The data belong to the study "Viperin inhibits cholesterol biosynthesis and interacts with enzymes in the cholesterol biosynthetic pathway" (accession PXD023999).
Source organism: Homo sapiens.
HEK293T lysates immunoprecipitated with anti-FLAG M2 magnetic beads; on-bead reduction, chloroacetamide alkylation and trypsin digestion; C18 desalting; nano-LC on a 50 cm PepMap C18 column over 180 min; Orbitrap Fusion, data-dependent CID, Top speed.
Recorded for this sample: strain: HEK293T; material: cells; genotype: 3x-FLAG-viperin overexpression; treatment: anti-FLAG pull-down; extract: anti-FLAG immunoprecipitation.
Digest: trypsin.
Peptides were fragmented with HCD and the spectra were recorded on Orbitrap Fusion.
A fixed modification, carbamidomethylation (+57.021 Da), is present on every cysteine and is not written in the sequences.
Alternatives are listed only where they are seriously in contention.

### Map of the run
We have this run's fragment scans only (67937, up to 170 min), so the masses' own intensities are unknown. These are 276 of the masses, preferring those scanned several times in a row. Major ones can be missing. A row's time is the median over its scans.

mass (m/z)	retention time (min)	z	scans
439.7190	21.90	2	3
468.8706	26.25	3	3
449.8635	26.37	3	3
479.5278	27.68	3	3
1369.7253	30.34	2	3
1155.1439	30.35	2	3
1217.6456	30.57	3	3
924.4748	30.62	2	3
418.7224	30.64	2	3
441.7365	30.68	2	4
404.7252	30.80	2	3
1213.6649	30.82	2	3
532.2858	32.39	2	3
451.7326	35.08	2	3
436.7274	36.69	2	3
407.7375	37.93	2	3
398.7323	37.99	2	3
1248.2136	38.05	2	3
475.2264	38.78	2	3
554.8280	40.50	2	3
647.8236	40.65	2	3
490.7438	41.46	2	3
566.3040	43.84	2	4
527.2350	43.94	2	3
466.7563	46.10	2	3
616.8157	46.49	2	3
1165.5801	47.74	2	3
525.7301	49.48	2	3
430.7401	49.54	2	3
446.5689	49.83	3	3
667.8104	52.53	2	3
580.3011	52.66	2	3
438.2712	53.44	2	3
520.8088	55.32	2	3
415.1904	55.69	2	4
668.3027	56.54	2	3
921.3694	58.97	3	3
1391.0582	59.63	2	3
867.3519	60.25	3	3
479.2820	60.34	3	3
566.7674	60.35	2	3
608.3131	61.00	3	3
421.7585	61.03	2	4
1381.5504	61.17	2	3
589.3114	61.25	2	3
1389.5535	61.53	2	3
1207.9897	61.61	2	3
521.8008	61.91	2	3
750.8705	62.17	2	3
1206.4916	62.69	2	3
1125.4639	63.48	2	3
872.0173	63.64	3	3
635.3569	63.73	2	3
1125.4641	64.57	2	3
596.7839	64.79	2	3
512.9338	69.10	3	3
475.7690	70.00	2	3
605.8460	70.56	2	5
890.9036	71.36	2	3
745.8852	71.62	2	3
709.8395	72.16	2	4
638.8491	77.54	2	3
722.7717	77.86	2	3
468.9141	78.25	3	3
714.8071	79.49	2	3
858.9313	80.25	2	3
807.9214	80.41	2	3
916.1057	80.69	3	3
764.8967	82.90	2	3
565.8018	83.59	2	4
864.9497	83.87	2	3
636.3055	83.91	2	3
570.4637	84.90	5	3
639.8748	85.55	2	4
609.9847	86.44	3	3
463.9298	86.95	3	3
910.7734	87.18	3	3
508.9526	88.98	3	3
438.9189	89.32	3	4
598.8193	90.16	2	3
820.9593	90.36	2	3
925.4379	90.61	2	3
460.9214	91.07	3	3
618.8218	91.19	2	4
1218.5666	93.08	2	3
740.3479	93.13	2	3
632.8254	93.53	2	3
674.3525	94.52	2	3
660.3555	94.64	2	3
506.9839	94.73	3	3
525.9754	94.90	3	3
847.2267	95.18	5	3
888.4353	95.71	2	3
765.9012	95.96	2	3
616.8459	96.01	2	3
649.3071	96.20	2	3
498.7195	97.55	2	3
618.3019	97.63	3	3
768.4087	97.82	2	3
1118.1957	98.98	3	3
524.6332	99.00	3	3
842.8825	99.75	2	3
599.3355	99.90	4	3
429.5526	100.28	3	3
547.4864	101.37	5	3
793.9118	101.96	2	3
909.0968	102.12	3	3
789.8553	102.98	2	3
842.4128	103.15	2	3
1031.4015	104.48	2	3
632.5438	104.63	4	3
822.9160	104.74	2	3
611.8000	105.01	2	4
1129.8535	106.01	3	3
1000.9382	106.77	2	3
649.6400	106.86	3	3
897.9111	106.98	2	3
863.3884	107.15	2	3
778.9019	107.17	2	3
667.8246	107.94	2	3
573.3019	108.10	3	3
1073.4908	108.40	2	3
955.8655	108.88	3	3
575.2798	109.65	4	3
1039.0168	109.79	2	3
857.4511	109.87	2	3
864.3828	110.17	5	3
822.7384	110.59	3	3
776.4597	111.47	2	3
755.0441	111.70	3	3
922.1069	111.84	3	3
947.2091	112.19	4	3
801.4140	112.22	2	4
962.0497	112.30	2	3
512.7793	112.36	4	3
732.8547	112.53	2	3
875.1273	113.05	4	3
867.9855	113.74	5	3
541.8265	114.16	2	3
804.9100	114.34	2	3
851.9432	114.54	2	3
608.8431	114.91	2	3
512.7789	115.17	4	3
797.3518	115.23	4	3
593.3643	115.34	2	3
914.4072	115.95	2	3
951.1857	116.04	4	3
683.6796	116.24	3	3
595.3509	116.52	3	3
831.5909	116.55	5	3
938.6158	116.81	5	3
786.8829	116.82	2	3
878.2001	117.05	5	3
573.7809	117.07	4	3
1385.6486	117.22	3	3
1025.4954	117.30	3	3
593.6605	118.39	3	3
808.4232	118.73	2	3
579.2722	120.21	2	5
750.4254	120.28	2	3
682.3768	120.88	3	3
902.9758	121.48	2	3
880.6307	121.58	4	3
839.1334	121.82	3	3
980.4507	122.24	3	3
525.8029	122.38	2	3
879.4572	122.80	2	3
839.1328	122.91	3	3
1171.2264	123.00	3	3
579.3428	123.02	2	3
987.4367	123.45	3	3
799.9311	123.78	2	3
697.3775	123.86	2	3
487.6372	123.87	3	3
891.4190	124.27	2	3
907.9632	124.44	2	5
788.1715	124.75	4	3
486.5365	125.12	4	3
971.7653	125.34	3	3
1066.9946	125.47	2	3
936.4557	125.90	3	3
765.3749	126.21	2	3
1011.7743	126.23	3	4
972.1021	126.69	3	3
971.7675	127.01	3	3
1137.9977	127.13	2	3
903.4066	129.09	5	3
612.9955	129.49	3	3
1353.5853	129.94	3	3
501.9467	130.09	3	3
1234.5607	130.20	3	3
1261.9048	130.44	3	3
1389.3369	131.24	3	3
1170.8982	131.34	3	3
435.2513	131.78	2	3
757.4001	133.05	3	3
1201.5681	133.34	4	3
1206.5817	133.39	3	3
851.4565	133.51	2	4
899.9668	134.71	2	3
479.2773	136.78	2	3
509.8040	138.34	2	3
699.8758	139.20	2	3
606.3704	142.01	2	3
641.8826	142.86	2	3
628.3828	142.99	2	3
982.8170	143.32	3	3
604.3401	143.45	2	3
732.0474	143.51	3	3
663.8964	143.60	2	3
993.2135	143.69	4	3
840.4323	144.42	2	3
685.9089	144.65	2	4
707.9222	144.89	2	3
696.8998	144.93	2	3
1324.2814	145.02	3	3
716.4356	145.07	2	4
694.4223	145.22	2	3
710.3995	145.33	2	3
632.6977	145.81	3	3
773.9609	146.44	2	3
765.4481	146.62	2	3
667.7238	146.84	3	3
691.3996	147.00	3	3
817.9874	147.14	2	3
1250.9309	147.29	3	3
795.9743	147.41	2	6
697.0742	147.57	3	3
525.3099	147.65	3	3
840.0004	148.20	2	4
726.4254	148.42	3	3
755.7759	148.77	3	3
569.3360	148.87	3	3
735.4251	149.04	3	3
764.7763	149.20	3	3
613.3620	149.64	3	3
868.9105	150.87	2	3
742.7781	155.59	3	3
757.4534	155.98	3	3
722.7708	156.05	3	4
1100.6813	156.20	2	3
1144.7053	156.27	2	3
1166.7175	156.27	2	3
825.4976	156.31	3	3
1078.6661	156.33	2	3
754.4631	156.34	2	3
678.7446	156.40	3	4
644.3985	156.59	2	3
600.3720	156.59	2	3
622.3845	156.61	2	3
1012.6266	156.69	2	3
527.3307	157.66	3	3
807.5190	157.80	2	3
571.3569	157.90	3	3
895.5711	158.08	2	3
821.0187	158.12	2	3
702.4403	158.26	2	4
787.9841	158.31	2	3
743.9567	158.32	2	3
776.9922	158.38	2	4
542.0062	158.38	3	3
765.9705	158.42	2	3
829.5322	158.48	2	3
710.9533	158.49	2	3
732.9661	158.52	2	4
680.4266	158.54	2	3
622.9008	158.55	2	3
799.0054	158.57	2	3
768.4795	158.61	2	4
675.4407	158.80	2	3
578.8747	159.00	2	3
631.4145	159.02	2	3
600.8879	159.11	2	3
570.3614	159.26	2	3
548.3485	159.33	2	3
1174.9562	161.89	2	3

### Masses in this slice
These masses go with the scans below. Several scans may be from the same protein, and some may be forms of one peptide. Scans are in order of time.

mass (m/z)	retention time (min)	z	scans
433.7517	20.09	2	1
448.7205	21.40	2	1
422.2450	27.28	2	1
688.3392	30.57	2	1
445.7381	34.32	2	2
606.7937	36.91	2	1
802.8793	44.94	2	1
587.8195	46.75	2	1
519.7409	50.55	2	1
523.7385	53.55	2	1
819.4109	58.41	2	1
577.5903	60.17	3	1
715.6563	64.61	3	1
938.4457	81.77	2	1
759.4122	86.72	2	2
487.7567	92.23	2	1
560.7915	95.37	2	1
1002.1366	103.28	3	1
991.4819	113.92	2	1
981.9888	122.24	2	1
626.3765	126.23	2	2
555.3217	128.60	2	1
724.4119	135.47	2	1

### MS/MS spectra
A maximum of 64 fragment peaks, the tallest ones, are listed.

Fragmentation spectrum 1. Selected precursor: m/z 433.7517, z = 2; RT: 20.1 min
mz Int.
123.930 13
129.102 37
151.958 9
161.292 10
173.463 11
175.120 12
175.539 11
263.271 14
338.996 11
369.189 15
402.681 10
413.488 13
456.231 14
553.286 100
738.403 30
Interpretation: KGKPHGSR [99%]
From: Zinc finger protein 638 (ZNF638, Q14966)
Peak identities:
m/z 175.120: y1
m/z 456.231: y4
m/z 553.286: y5
m/z 738.403: y7

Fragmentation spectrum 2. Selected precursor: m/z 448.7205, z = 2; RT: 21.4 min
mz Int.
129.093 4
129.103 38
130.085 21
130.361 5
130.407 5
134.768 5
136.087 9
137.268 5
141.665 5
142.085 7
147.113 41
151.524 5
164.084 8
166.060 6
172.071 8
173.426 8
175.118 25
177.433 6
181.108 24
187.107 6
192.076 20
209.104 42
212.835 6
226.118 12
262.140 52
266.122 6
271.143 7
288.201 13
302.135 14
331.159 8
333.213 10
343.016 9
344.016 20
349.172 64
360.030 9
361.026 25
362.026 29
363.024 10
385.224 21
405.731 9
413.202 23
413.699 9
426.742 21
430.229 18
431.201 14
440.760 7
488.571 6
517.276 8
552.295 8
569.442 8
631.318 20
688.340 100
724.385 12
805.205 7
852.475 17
Interpretation: AHGNVQDR [99%]
From: DNA damage-binding protein 1 (DDB1, Q16531)
Peak identities:
m/z 175.118: y1
m/z 181.108: a2
m/z 209.104: b2
m/z 266.122: b3
m/z 271.143: internal GNV
m/z 413.202: y7++
m/z 517.276: y4
m/z 631.318: y5
m/z 688.340: y6

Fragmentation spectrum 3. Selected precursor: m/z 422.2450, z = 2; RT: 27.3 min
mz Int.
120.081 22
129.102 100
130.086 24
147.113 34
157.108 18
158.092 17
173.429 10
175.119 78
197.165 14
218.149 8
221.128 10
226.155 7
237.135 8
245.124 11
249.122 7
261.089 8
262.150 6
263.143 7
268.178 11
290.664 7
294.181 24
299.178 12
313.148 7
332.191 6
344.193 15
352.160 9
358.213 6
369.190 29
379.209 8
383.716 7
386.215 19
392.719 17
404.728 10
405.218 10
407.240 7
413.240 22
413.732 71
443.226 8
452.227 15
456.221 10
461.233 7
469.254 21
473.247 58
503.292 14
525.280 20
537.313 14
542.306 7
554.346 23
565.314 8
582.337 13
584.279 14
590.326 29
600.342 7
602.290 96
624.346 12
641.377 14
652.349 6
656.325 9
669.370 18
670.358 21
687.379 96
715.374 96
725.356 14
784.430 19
Interpretation: RPSQLSR [99%]
From: UAP56-interacting factor (FYTTD1, Q96QD9)
Peak identities:
m/z 157.108: y1-H2O
m/z 158.092: y1-NH3
m/z 175.119: y1
m/z 237.135: b2-NH3
m/z 245.124: y2-NH3
m/z 262.150: y2
m/z 344.193: y6++
m/z 358.213: y3-NH3
m/z 413.240: parent-H2O++
m/z 413.732: parent-NH3++
m/z 452.227: b4-NH3
m/z 469.254: b4
m/z 503.292: y4
m/z 565.314: b5-NH3
m/z 582.337: b5
m/z 590.326: y5
m/z 641.377: a6
m/z 669.370: b6
m/z 670.358: y6-NH3
m/z 687.379: y6

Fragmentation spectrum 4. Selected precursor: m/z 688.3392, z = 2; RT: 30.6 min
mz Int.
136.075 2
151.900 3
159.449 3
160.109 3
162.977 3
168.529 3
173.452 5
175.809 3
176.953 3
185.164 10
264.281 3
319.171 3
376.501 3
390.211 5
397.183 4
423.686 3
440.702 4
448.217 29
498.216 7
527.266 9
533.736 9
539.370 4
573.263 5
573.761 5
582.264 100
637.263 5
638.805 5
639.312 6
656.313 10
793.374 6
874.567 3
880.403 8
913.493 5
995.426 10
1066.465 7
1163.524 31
Interpretation: VLPADSHEHASGR [99%]
From: Patatin-like phospholipase domain-containing protein 2 (PNPLA2, Q96AD5)
Peak identities:
m/z 185.164: a2
m/z 319.171: y3
m/z 390.211: y4
m/z 397.183: y7++
m/z 440.702: y8++
m/z 498.216: y9++
m/z 527.266: y5
m/z 533.736: y10++
m/z 573.263: y11-H2O++
m/z 573.761: y11-NH3++
m/z 582.264: y11++
m/z 638.805: y12++
m/z 639.312: y12++ isotope
m/z 656.313: y6
m/z 793.374: y7
m/z 880.403: y8
m/z 995.426: y9
m/z 1066.465: y10
m/z 1163.524: y11

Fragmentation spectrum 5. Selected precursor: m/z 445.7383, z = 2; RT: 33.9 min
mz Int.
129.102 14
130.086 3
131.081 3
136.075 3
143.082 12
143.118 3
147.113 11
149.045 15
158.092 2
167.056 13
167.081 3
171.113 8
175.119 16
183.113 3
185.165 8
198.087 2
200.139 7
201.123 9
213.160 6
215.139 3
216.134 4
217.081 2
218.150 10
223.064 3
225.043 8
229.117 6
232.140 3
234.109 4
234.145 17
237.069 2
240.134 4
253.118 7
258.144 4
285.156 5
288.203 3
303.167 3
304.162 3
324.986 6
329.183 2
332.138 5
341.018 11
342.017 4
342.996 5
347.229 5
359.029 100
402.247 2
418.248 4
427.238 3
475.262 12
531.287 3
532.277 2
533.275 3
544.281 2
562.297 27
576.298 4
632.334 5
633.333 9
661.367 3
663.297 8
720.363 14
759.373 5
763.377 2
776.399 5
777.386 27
Interpretation: LGSTGGVSGR [99%]
From: Isoform 5 of Acyltransferase PGAP2 (PGAP2, Q9UHJ9-5)
Peak identities:
m/z 143.118: a2
m/z 158.092: y1-NH3
m/z 171.113: b2
m/z 175.119: y1
m/z 232.140: y2
m/z 240.134: b3-H2O
m/z 258.144: b3
m/z 475.262: y5
m/z 633.333: y7
m/z 720.363: y8
m/z 759.373: y9-H2O
m/z 777.386: y9

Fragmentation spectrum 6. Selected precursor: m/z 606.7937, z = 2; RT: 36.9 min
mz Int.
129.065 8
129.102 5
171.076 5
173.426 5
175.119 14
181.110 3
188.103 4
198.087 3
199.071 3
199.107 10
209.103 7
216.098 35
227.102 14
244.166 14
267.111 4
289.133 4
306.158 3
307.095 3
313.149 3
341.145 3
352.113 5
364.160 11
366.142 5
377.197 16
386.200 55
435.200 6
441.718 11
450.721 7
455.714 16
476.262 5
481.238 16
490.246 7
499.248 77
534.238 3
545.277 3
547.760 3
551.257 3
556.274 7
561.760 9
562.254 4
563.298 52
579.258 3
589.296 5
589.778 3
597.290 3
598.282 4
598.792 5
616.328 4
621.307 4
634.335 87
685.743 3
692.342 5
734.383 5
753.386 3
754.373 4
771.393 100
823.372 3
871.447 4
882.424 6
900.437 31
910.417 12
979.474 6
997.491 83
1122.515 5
Interpretation: TNPEHASVAMR [99%]
From: RNA-binding protein 3 (RBM3, P98179)
Peak identities:
m/z 175.119: y1
m/z 181.110: internal HA-CO
m/z 188.103: a2
m/z 198.087: b2-H2O
m/z 199.071: b2-NH3
m/z 199.107: internal PE-CO
m/z 209.103: internal HA
m/z 216.098: b2
m/z 227.102: internal PE
m/z 267.111: internal EH
m/z 289.133: y2-NH3
m/z 306.158: y2
m/z 313.149: b3
m/z 341.145: internal NPE
m/z 364.160: internal PEH
m/z 377.197: y3
m/z 386.200: y7++
m/z 435.200: internal PEHA
m/z 441.718: y8-H2O++
m/z 450.721: y8++
m/z 476.262: y4
m/z 490.246: y9-H2O++
m/z 499.248: y9++
m/z 547.760: y10-NH3++
m/z 551.257: a5
m/z 556.274: y10++
m/z 563.298: y5
m/z 579.258: b5
m/z 598.282: parent-NH3++
m/z 616.328: y6-H2O
m/z 634.335: y6
m/z 753.386: y7-H2O
m/z 754.373: y7-NH3
m/z 771.393: y7
m/z 882.424: y8-H2O
m/z 900.437: y8
m/z 979.474: y9-H2O
m/z 997.491: y9

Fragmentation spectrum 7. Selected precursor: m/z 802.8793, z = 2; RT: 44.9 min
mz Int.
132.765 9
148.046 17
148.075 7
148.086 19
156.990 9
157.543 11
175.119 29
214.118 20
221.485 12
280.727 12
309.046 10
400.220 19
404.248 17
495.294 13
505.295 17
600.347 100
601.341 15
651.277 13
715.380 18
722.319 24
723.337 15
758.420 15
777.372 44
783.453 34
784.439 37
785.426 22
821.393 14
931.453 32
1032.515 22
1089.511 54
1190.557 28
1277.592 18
Interpretation: VNNSTGTSEDPSLQR [99%]
From: BAR/IMD domain-containing adapter protein 2-like 1 (BAIAP2L1, Q9UHR4)
Peak identities:
m/z 175.119: y1
m/z 214.118: b2
m/z 600.347: y5
m/z 715.380: y6
m/z 931.453: y8
m/z 1089.511: y10
m/z 1190.557: y11
m/z 1277.592: y12

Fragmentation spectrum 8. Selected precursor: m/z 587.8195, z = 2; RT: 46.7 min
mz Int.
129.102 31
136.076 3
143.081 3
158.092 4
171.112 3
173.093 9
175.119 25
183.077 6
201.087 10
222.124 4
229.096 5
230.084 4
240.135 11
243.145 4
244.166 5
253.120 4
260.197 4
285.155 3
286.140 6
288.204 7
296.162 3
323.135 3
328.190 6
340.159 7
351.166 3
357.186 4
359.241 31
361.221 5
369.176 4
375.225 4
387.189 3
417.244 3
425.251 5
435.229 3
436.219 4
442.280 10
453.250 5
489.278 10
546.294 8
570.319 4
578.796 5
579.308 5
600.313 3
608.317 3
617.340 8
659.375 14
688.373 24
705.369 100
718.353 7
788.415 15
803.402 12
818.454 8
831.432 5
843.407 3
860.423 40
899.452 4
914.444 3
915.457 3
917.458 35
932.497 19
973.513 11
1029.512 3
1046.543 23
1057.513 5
Interpretation: KNNIPANFTR [99%]
From: UAP56-interacting factor (FYTTD1, Q96QD9)
Peak identities:
m/z 158.092: y1-NH3
m/z 175.119: y1
m/z 243.145: b2
m/z 340.159: b3-NH3
m/z 357.186: b3
m/z 453.250: b4-NH3
m/z 579.308: parent-NH3++
m/z 608.317: y5
m/z 705.369: y6
m/z 818.454: y7
m/z 932.497: y8
m/z 1029.512: y9-NH3
m/z 1046.543: y9
Probable second peptide in the scan: EALGDAQQSVR (2+), giving b2 201.087, y3 361.221, y4 489.278, y5 617.340, y6 688.373, y7 803.402, y8 860.423, y9 973.513

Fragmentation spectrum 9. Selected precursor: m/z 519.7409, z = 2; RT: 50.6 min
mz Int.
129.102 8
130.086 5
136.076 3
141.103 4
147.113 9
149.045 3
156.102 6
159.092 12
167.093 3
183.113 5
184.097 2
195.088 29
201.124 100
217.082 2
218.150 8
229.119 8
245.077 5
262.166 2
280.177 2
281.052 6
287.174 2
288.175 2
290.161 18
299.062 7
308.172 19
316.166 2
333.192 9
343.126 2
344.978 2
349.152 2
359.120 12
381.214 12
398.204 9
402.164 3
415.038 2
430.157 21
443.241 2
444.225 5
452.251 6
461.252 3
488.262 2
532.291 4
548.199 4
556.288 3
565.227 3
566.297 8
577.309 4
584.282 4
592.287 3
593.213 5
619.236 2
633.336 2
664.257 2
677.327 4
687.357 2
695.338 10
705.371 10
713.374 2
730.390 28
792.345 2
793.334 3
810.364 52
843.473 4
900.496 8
Interpretation: DIDENAYAK [99%]
From: 26S proteasome non-ATPase regulatory subunit 2 (PSMD2, Q13200)
Peak identities:
m/z 129.102: y1-H2O
m/z 130.086: y1-NH3
m/z 136.076: immonium Y
m/z 147.113: y1
m/z 201.124: a2
m/z 217.082: internal DE-CO
m/z 218.150: y2
m/z 229.119: b2
m/z 245.077: internal DE
m/z 349.152: internal NAY
m/z 359.120: internal DEN
m/z 381.214: y3
m/z 430.157: internal DENA
m/z 452.251: y4
m/z 566.297: y5
m/z 677.327: y6-H2O
m/z 695.338: y6
m/z 793.334: y7-NH3
m/z 810.364: y7
Probable second peptide in the scan: HGIPTAQWK (2+), giving b2 195.088, b3 308.172, y2 333.192, y3 461.252, y4 532.291, b6 577.309, y5 633.336, b7 705.371, y6 730.390, y7 843.473, y8 900.496

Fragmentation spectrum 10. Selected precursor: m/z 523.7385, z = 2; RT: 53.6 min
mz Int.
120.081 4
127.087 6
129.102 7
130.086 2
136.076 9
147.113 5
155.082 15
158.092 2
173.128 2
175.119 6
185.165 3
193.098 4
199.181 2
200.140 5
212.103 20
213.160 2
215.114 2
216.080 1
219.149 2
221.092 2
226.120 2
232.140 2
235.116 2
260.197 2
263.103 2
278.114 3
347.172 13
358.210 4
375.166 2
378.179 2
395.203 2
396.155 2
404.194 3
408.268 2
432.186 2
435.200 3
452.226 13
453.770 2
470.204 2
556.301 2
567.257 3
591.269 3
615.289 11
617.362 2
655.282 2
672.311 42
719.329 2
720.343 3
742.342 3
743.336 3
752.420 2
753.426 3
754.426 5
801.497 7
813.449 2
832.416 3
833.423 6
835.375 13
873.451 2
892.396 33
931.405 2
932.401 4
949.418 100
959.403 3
Interpretation: PGGYGYGYGR [99%]
From: RNA-binding protein 3 (RBM3, P98179)
Peak identities:
m/z 127.087: a2
m/z 136.076: immonium Y
m/z 155.082: b2
m/z 158.092: y1-NH3
m/z 175.119: y1
m/z 193.098: internal GY-CO
m/z 212.103: b3
m/z 215.114: y2-NH3
m/z 221.092: internal GY
m/z 232.140: y2
m/z 278.114: internal GGY
m/z 347.172: a4
m/z 375.166: b4
m/z 378.179: y3-NH3
m/z 395.203: y3
m/z 404.194: a5
m/z 432.186: b5
m/z 435.200: y4-NH3
m/z 452.226: y4
m/z 615.289: y5
m/z 655.282: y6-NH3
m/z 672.311: y6
m/z 835.375: y7
m/z 892.396: y8
m/z 949.418: y9

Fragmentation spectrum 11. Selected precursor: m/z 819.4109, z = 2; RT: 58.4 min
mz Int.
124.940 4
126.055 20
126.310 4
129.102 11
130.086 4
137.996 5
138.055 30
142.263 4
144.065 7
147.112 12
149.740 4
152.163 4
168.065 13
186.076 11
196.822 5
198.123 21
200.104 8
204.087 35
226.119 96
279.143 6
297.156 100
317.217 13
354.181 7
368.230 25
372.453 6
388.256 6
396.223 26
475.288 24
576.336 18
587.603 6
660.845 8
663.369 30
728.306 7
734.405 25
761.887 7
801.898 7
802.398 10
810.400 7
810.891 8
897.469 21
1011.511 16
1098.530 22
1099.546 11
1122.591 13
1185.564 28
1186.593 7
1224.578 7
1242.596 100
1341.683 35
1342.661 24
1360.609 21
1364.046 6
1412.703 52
Interpretation: PQAVGSSNYASTSAGLK [99%]
From: BRISC complex subunit Abraxas 2 (ABRAXAS2, Q15018)
Peak identities:
m/z 129.102: y1-H2O
m/z 130.086: y1-NH3
m/z 147.112: y1
m/z 198.123: a2
m/z 200.104: internal QA
m/z 226.119: b2
m/z 279.143: b3-H2O
m/z 297.156: b3
m/z 317.217: y3
m/z 368.230: a4
m/z 388.256: y4
m/z 396.223: b4
m/z 475.288: y5
m/z 576.336: y6
m/z 663.369: y7
m/z 734.405: y8
m/z 810.400: parent-H2O++
m/z 810.891: parent-NH3++
m/z 897.469: y9
m/z 1011.511: y10
m/z 1185.564: y12
m/z 1224.578: y13-H2O
m/z 1242.596: y13
m/z 1360.609: b15-H2O
m/z 1412.703: y15

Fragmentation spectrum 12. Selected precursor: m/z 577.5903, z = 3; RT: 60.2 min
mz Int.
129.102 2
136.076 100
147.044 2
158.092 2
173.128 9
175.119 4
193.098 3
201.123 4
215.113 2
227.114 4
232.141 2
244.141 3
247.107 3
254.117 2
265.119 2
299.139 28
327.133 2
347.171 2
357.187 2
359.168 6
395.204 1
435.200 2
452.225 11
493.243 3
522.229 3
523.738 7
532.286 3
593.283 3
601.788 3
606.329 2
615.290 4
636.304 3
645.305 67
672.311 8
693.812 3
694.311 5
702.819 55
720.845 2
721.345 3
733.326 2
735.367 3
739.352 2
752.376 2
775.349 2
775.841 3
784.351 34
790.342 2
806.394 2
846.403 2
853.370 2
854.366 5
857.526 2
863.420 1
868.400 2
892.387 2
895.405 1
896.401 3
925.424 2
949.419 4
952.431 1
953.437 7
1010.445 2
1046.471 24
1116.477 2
Relative to scan 10, this peptide measures about 684.29 Da heavier. The peaks in common include that scan's y1, y2, y3, y4, y5, y6, y8 and y9. Shifted by that mass: scan 10's b5 to 1116.477 (b10 here).
Interpretation: YYDSRPGGYGYGYGR [99%]
From: RNA-binding protein 3 (RBM3, P98179)
Peak identities:
m/z 136.076: immonium Y
m/z 158.092: y1-NH3
m/z 175.119: y1
m/z 215.113: y2-NH3
m/z 232.141: y2
m/z 244.141: internal SR
m/z 299.139: a2
m/z 327.133: b2
m/z 359.168: internal DSR
m/z 395.204: y3
m/z 435.200: y4-NH3
m/z 452.225: y4
m/z 522.229: internal YDSR
m/z 523.738: y10++
m/z 601.788: y11++
m/z 615.290: y5
m/z 636.304: y12-H2O++
m/z 645.305: y12++
m/z 672.311: y6
m/z 693.812: y13-H2O++
m/z 694.311: y13-NH3++
m/z 702.819: y13++
m/z 775.349: y14-H2O++
m/z 775.841: y14-NH3++
m/z 784.351: y14++
m/z 892.387: y8
m/z 949.419: y9
m/z 1046.471: y10
m/z 1116.477: b10

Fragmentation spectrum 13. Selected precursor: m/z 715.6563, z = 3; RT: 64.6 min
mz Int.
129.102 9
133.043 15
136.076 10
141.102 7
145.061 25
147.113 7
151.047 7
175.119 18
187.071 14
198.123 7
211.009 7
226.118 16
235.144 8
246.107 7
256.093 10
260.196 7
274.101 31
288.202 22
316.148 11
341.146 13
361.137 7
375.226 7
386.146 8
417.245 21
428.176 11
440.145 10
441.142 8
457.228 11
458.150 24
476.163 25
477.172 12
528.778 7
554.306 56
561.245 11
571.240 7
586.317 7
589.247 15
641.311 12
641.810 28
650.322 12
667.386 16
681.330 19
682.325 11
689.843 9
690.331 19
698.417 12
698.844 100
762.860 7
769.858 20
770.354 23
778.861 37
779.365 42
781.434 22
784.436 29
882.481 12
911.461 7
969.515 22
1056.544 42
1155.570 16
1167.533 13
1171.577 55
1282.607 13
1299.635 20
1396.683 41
Interpretation: SGESDICPQDSSTNIHELR [99%]
From: Patatin-like phospholipase domain-containing protein 2 (PNPLA2, Q96AD5)
Peak identities:
m/z 133.043: immonium C(cam)
m/z 145.061: b2
m/z 175.119: y1
m/z 187.071: internal GE
m/z 198.123: internal PQ-CO
m/z 226.118: internal PQ
m/z 246.107: a3
m/z 256.093: b3-H2O
m/z 274.101: b3
m/z 288.202: y2
m/z 316.148: internal SDI
m/z 341.146: internal PQD
m/z 361.137: b4
m/z 417.245: y3
m/z 428.176: internal PQDS
m/z 458.150: b5-H2O
m/z 476.163: b5
m/z 528.778: y9++
m/z 554.306: y4
m/z 571.240: b6-H2O
m/z 589.247: b6
m/z 641.311: y11-H2O++
m/z 641.810: y11-NH3++
m/z 650.322: y11++
m/z 667.386: y5
m/z 689.843: y12-H2O++
m/z 690.331: y12-NH3++
m/z 698.844: y12++
m/z 769.858: y13-H2O++
m/z 770.354: y13-NH3++
m/z 778.861: y13++
m/z 779.365: y13++ isotope
m/z 781.434: y6
m/z 882.481: y7
m/z 969.515: y8
m/z 1056.544: y9
m/z 1171.577: y10
m/z 1282.607: y11-NH3
m/z 1299.635: y11
m/z 1396.683: y12

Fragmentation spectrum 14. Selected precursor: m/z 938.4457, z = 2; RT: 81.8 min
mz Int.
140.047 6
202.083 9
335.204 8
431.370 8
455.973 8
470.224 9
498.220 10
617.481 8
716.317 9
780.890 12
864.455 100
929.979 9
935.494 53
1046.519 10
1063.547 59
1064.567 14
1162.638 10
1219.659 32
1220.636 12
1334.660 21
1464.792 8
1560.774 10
Interpretation: SNNPEDGVQAPSSTAVFR [90%]
From: Tetratricopeptide repeat protein 28 (TTC28, Q96AY4)
Peak identities:
m/z 202.083: b2
m/z 498.220: internal PEDGV
m/z 780.890: y15++
m/z 864.455: y8
m/z 935.494: y9
m/z 1046.519: y10-NH3
m/z 1063.547: y10
m/z 1162.638: y11
m/z 1219.659: y12
m/z 1334.660: y13
m/z 1560.774: y15

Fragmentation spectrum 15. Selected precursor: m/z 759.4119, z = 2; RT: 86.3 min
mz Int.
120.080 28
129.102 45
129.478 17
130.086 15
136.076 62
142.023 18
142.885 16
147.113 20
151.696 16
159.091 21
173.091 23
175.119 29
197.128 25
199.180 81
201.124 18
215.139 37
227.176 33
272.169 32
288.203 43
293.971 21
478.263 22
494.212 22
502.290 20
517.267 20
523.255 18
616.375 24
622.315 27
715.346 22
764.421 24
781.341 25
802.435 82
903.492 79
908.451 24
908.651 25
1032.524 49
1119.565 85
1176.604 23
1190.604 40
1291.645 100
Interpretation: LITASETGEQLISR [99%]
From: Tetratricopeptide repeat protein 28 (TTC28, Q96AY4)
Peak identities:
m/z 173.091: internal TA
m/z 175.119: y1
m/z 197.128: internal IT-H2O
m/z 199.180: a2
m/z 201.124: internal IS
m/z 215.139: internal IT
m/z 227.176: b2
m/z 616.375: y5
m/z 802.435: y7
m/z 903.492: y8
m/z 1032.524: y9
m/z 1119.565: y10
m/z 1190.604: y11
m/z 1291.645: y12

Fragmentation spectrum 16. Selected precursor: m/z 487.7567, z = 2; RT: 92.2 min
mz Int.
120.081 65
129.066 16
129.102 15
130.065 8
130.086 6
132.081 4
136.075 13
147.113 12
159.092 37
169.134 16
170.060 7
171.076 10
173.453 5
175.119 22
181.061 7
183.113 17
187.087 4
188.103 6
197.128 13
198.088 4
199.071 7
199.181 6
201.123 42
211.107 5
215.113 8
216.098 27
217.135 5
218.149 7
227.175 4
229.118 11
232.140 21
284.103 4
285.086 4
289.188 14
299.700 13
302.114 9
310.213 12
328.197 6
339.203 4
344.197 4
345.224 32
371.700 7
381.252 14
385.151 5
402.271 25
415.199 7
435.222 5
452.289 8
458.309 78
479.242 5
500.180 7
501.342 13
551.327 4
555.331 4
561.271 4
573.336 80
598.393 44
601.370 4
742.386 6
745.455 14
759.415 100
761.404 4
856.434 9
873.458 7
Interpretation: TNWDLIGR [99%]
From: Protein RCC2 (RCC2, Q9P258)
Peak identities:
m/z 159.092: immonium W
m/z 175.119: y1
m/z 188.103: a2
m/z 198.088: b2-H2O
m/z 199.071: b2-NH3
m/z 199.181: internal LI-CO
m/z 201.123: internal DL-CO
m/z 215.113: y2-NH3
m/z 216.098: b2
m/z 227.175: internal LI
m/z 229.118: internal DL
m/z 232.140: y2
m/z 302.114: internal WD
m/z 328.197: y3-NH3
m/z 345.224: y3
m/z 371.700: y6-NH3++
m/z 385.151: b3-NH3
m/z 415.199: internal WDL
m/z 458.309: y4
m/z 479.242: parent-NH3++
m/z 500.180: b4-NH3
m/z 555.331: y5-H2O
m/z 573.336: y5
m/z 742.386: y6-NH3
m/z 759.415: y6
m/z 856.434: y7-NH3
m/z 873.458: y7

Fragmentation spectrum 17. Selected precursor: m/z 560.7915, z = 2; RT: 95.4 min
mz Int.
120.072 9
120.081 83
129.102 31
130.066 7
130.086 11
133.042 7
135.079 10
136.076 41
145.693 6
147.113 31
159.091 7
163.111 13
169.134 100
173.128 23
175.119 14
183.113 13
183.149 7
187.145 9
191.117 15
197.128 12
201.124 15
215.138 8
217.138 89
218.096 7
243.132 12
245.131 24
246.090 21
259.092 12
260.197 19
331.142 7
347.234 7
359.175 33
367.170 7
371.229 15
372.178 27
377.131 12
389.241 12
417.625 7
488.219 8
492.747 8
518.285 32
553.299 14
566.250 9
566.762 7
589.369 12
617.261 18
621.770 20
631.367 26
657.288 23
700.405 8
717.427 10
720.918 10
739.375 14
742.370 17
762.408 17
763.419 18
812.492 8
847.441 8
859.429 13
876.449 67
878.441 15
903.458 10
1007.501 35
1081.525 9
Interpretation: IMNMIEEIK [99%]
From: BAR/IMD domain-containing adapter protein 2-like 1 (BAIAP2L1, Q9UHR4)
Peak identities:
m/z 129.102: y1-H2O
m/z 130.086: y1-NH3
m/z 147.113: y1
m/z 217.138: a2
m/z 245.131: b2
m/z 260.197: y2
m/z 359.175: b3
m/z 371.229: y3-H2O
m/z 372.178: internal IEE
m/z 377.131: internal MNM
m/z 389.241: y3
m/z 488.219: internal NMIE
m/z 518.285: y4
m/z 631.367: y5
m/z 762.408: y6
m/z 859.429: y7-NH3
m/z 876.449: y7
m/z 1007.501: y8

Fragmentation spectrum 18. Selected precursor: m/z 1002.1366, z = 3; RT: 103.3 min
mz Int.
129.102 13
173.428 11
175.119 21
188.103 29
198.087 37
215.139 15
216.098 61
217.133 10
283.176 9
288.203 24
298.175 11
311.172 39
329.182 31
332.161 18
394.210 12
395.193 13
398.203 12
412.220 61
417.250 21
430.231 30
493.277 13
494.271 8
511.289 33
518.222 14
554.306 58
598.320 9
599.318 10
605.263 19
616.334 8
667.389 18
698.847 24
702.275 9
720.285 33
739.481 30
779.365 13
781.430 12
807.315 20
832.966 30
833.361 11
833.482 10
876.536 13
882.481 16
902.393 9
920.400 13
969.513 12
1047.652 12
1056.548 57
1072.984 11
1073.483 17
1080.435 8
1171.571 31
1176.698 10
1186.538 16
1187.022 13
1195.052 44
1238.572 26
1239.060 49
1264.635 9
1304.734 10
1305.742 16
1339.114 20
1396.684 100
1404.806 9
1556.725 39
Relative to scan 13, this peptide measures about 859.44 Da heavier. The peaks in common include that scan's y5, y6, y7, y8, y9, y10, y12 and y12++.
Interpretation: NTITVSPFSGESDICPQDSSTNIHELR [99%]
From: Patatin-like phospholipase domain-containing protein 2 (PNPLA2, Q96AD5)
Peak identities:
m/z 175.119: y1
m/z 188.103: a2
m/z 198.087: b2-H2O
m/z 215.139: internal TI
m/z 216.098: b2
m/z 288.203: y2
m/z 311.172: b3-H2O
m/z 329.182: b3
m/z 332.161: internal SPF
m/z 412.220: b4-H2O
m/z 417.250: y3
m/z 430.231: b4
m/z 493.277: internal IHEL
m/z 511.289: b5-H2O
m/z 518.222: internal PFSGE
m/z 554.306: y4
m/z 598.320: b6-H2O
m/z 616.334: b6
m/z 667.389: y5
m/z 698.847: y12++
m/z 781.430: y6
m/z 882.481: y7
m/z 969.513: y8
m/z 1056.548: y9
m/z 1072.984: y19++
m/z 1073.483: y19++ isotope
m/z 1171.571: y10
m/z 1186.538: y21-NH3++
m/z 1195.052: y21++
m/z 1238.572: y22++
m/z 1396.684: y12
m/z 1556.725: y13

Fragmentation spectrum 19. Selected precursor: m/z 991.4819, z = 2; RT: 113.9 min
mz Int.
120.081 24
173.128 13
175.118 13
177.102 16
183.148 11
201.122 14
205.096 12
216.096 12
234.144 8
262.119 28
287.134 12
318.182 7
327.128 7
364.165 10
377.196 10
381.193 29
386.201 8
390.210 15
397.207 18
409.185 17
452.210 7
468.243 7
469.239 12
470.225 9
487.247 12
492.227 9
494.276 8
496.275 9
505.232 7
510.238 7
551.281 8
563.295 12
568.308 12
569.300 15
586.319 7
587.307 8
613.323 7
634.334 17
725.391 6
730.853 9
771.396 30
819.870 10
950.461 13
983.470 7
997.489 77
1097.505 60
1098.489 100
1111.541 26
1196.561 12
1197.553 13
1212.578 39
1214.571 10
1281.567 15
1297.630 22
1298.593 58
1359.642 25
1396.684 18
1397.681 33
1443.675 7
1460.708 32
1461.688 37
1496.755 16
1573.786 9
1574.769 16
Against scan 6, this peptide measures about 769.38 Da heavier. Recurring here: scan 6's y1, y3, y5, y6, y7 and y9.
Interpretation: GFGFITFTNPEHASVAMR [99%]
From: RNA-binding protein 3 (RBM3, P98179)
Peak identities:
m/z 120.081: immonium F
m/z 175.118: y1
m/z 177.102: a2
m/z 205.096: b2
m/z 262.119: b3
m/z 318.182: internal GFI
m/z 377.196: y3
m/z 381.193: a4
m/z 409.185: b4
m/z 563.295: y5
m/z 634.334: y6
m/z 730.853: y13++
m/z 771.396: y7
m/z 997.489: y9
m/z 1111.541: y10
m/z 1212.578: y11
m/z 1359.642: y12
m/z 1443.675: y13-NH3
m/z 1460.708: y13
m/z 1573.786: y14

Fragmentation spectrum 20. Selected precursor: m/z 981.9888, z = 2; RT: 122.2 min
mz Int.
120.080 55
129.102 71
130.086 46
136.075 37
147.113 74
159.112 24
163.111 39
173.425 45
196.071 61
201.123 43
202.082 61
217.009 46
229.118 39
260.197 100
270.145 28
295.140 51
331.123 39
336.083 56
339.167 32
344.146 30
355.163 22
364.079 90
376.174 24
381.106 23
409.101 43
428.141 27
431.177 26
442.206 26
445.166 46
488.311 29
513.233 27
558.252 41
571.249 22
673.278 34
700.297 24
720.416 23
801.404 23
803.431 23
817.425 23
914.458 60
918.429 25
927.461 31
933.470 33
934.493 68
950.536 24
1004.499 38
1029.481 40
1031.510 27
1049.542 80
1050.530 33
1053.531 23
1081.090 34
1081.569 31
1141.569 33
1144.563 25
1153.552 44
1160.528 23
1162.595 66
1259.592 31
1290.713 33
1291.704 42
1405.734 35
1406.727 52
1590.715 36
Interpretation: SNENLDKIDMSLDDIIK [99%]
From: UAP56-interacting factor (FYTTD1, Q96QD9)
Peak identities:
m/z 129.102: y1-H2O
m/z 130.086: y1-NH3
m/z 147.113: y1
m/z 202.082: b2
m/z 260.197: y2
m/z 331.123: b3
m/z 344.146: internal LDD
m/z 428.141: b4-NH3
m/z 431.177: internal SLDD
m/z 445.166: b4
m/z 488.311: y4
m/z 558.252: b5
m/z 673.278: b6
m/z 914.458: b8
m/z 934.493: y8
m/z 1029.481: b9
m/z 1031.510: y9-H2O
m/z 1160.528: b10
m/z 1162.595: y10
m/z 1290.713: y11
m/z 1405.734: y12
m/z 1406.727: y12 isotope
m/z 1590.715: b14

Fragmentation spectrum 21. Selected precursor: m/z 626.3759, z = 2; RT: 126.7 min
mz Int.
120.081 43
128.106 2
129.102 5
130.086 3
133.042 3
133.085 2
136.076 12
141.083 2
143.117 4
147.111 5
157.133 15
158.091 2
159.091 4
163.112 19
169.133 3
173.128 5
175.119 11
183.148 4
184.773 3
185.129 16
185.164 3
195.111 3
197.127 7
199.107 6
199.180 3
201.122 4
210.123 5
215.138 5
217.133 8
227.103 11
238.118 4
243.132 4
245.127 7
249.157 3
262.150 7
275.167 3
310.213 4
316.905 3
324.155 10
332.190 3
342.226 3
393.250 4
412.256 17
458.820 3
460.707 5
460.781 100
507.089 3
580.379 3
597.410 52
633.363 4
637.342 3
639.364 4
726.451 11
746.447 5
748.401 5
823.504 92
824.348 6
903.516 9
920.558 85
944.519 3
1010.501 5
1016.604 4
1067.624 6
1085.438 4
Interpretation: ALFPPEPLVLR [99%]
From: Patatin-like phospholipase domain-containing protein 2 (PNPLA2, Q96AD5)
Peak identities:
m/z 120.081: immonium F
m/z 157.133: a2
m/z 158.091: y1-NH3
m/z 175.119: y1
m/z 185.129: b2
m/z 199.107: internal PE-CO
m/z 217.133: internal FP-CO
m/z 227.103: internal PE
m/z 245.127: internal FP
m/z 310.213: internal PLV
m/z 324.155: internal PPE
m/z 412.256: y7++
m/z 460.781: y8++
m/z 580.379: y5-NH3
m/z 597.410: y5
m/z 633.363: internal PPEPLV
m/z 726.451: y6
m/z 823.504: y7
m/z 920.558: y8
m/z 1067.624: y9

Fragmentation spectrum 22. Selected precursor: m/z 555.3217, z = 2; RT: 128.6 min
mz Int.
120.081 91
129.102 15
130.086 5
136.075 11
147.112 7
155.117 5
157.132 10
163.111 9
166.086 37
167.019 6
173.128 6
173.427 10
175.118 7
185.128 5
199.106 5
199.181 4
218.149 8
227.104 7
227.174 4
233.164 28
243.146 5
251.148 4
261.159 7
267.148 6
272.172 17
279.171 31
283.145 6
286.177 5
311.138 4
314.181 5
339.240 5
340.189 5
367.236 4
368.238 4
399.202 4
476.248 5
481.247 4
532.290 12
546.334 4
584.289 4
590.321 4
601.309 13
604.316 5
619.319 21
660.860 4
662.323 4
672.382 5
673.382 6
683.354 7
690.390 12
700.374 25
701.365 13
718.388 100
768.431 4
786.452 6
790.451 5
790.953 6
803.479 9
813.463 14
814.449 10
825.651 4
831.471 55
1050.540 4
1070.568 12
Interpretation: KNAFASVILF [99%]
From: Elongation factor 1-gamma (EEF1G, P26641)
Peak identities:
m/z 120.081: immonium F
m/z 166.086: y1
m/z 199.181: internal IL-CO
m/z 227.174: internal IL
m/z 243.146: b2
m/z 261.159: y2-H2O
m/z 279.171: y2
m/z 314.181: b3
m/z 532.290: b5
m/z 601.309: b6-H2O
m/z 619.319: b6
m/z 690.390: a7
m/z 700.374: b7-H2O
m/z 701.365: b7-NH3
m/z 718.388: b7
m/z 803.479: a8
m/z 813.463: b8-H2O
m/z 814.449: b8-NH3
m/z 831.471: b8

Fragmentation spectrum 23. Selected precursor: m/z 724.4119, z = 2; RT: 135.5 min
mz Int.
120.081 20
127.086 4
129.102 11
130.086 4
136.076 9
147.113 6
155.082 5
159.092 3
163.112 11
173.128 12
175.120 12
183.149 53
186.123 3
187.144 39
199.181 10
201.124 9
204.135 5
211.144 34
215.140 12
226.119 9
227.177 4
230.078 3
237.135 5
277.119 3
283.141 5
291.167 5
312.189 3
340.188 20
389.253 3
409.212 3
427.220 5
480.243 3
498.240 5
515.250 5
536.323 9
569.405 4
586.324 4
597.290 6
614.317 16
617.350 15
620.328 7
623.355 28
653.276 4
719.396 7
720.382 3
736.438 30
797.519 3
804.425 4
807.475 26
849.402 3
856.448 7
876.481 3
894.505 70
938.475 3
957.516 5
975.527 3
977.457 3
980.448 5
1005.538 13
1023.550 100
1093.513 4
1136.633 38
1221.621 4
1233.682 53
Interpretation: TLPLESALSFTIR [99%]
From: Patatin-like phospholipase domain-containing protein 2 (PNPLA2, Q96AD5)
Peak identities:
m/z 120.081: immonium F
m/z 173.128: internal LS-CO
m/z 175.120: y1
m/z 183.149: internal LP-CO
m/z 187.144: a2
m/z 201.124: internal LS
m/z 211.144: internal LP
m/z 215.140: b2
m/z 312.189: b3
m/z 340.188: internal PLE
m/z 389.253: y3
m/z 427.220: internal PLES
m/z 536.323: y4
m/z 617.350: y11++
m/z 623.355: y5
m/z 736.438: y6
m/z 807.475: y7
m/z 894.505: y8
m/z 1005.538: y9-H2O
m/z 1023.550: y9
m/z 1136.633: y10
m/z 1233.682: y11

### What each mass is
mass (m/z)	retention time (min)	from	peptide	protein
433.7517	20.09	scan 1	KGKPHGSR	ZNF638
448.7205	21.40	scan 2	AHGNVQDR	DDB1
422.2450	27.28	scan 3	RPSQLSR	FYTTD1
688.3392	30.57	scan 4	VLPADSHEHASGR	PNPLA2
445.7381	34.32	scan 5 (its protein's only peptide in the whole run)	LGSTGGVSGR	PGAP2 (rests on one peptide)
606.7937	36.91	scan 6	TNPEHASVAMR	RBM3
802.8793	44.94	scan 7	VNNSTGTSEDPSLQR	BAIAP2L1
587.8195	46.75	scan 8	KNNIPANFTR	FYTTD1
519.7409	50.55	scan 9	DIDENAYAK	PSMD2
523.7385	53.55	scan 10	PGGYGYGYGR	RBM3
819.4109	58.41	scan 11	PQAVGSSNYASTSAGLK	ABRAXAS2
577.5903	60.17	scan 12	YYDSRPGGYGYGYGR	RBM3
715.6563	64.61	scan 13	SGESDICPQDSSTNIHELR	PNPLA2
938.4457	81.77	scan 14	SNNPEDGVQAPSSTAVFR	TTC28
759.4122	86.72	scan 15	LITASETGEQLISR	TTC28
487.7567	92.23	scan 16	TNWDLIGR	RCC2
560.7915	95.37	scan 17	IMNMIEEIK	BAIAP2L1
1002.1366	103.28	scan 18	NTITVSPFSGESDICPQDSSTNIHELR	PNPLA2
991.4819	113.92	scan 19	GFGFITFTNPEHASVAMR	RBM3
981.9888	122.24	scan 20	SNENLDKIDMSLDDIIK	FYTTD1
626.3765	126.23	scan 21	ALFPPEPLVLR	PNPLA2
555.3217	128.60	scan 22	KNAFASVILF	EEF1G
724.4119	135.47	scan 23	TLPLESALSFTIR	PNPLA2

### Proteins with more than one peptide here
- Scans 3, 8 and 20: 3 peptides of UAP56-interacting factor (FYTTD1, Q96QD9). These scans cover residues 23-39 and 159-175 of its 318 residues.
- Scans 4, 13, 18, 21 and 23: 5 peptides of Patatin-like phospholipase domain-containing protein 2 (PNPLA2, Q96AD5). These scans cover residues 101-113, 180-206, 225-235 and 339-351 of its 504 residues.
- Scans 6, 10, 12 and 19: 4 peptides of RNA-binding protein 3 (RBM3, P98179). These scans cover residues 48-65 and 117-131 of its 157 residues.
- Scans 7 and 17: 2 peptides of BAR/IMD domain-containing adapter protein 2-like 1 (BAIAP2L1, Q9UHR4). These scans cover residues 239-247 and 314-328 of its 511 residues.
- Scans 14 and 15: 2 peptides of Tetratricopeptide repeat protein 28 (TTC28, Q96AY4). These scans cover residues 1838-1851 and 2190-2207 of its 2481 residues.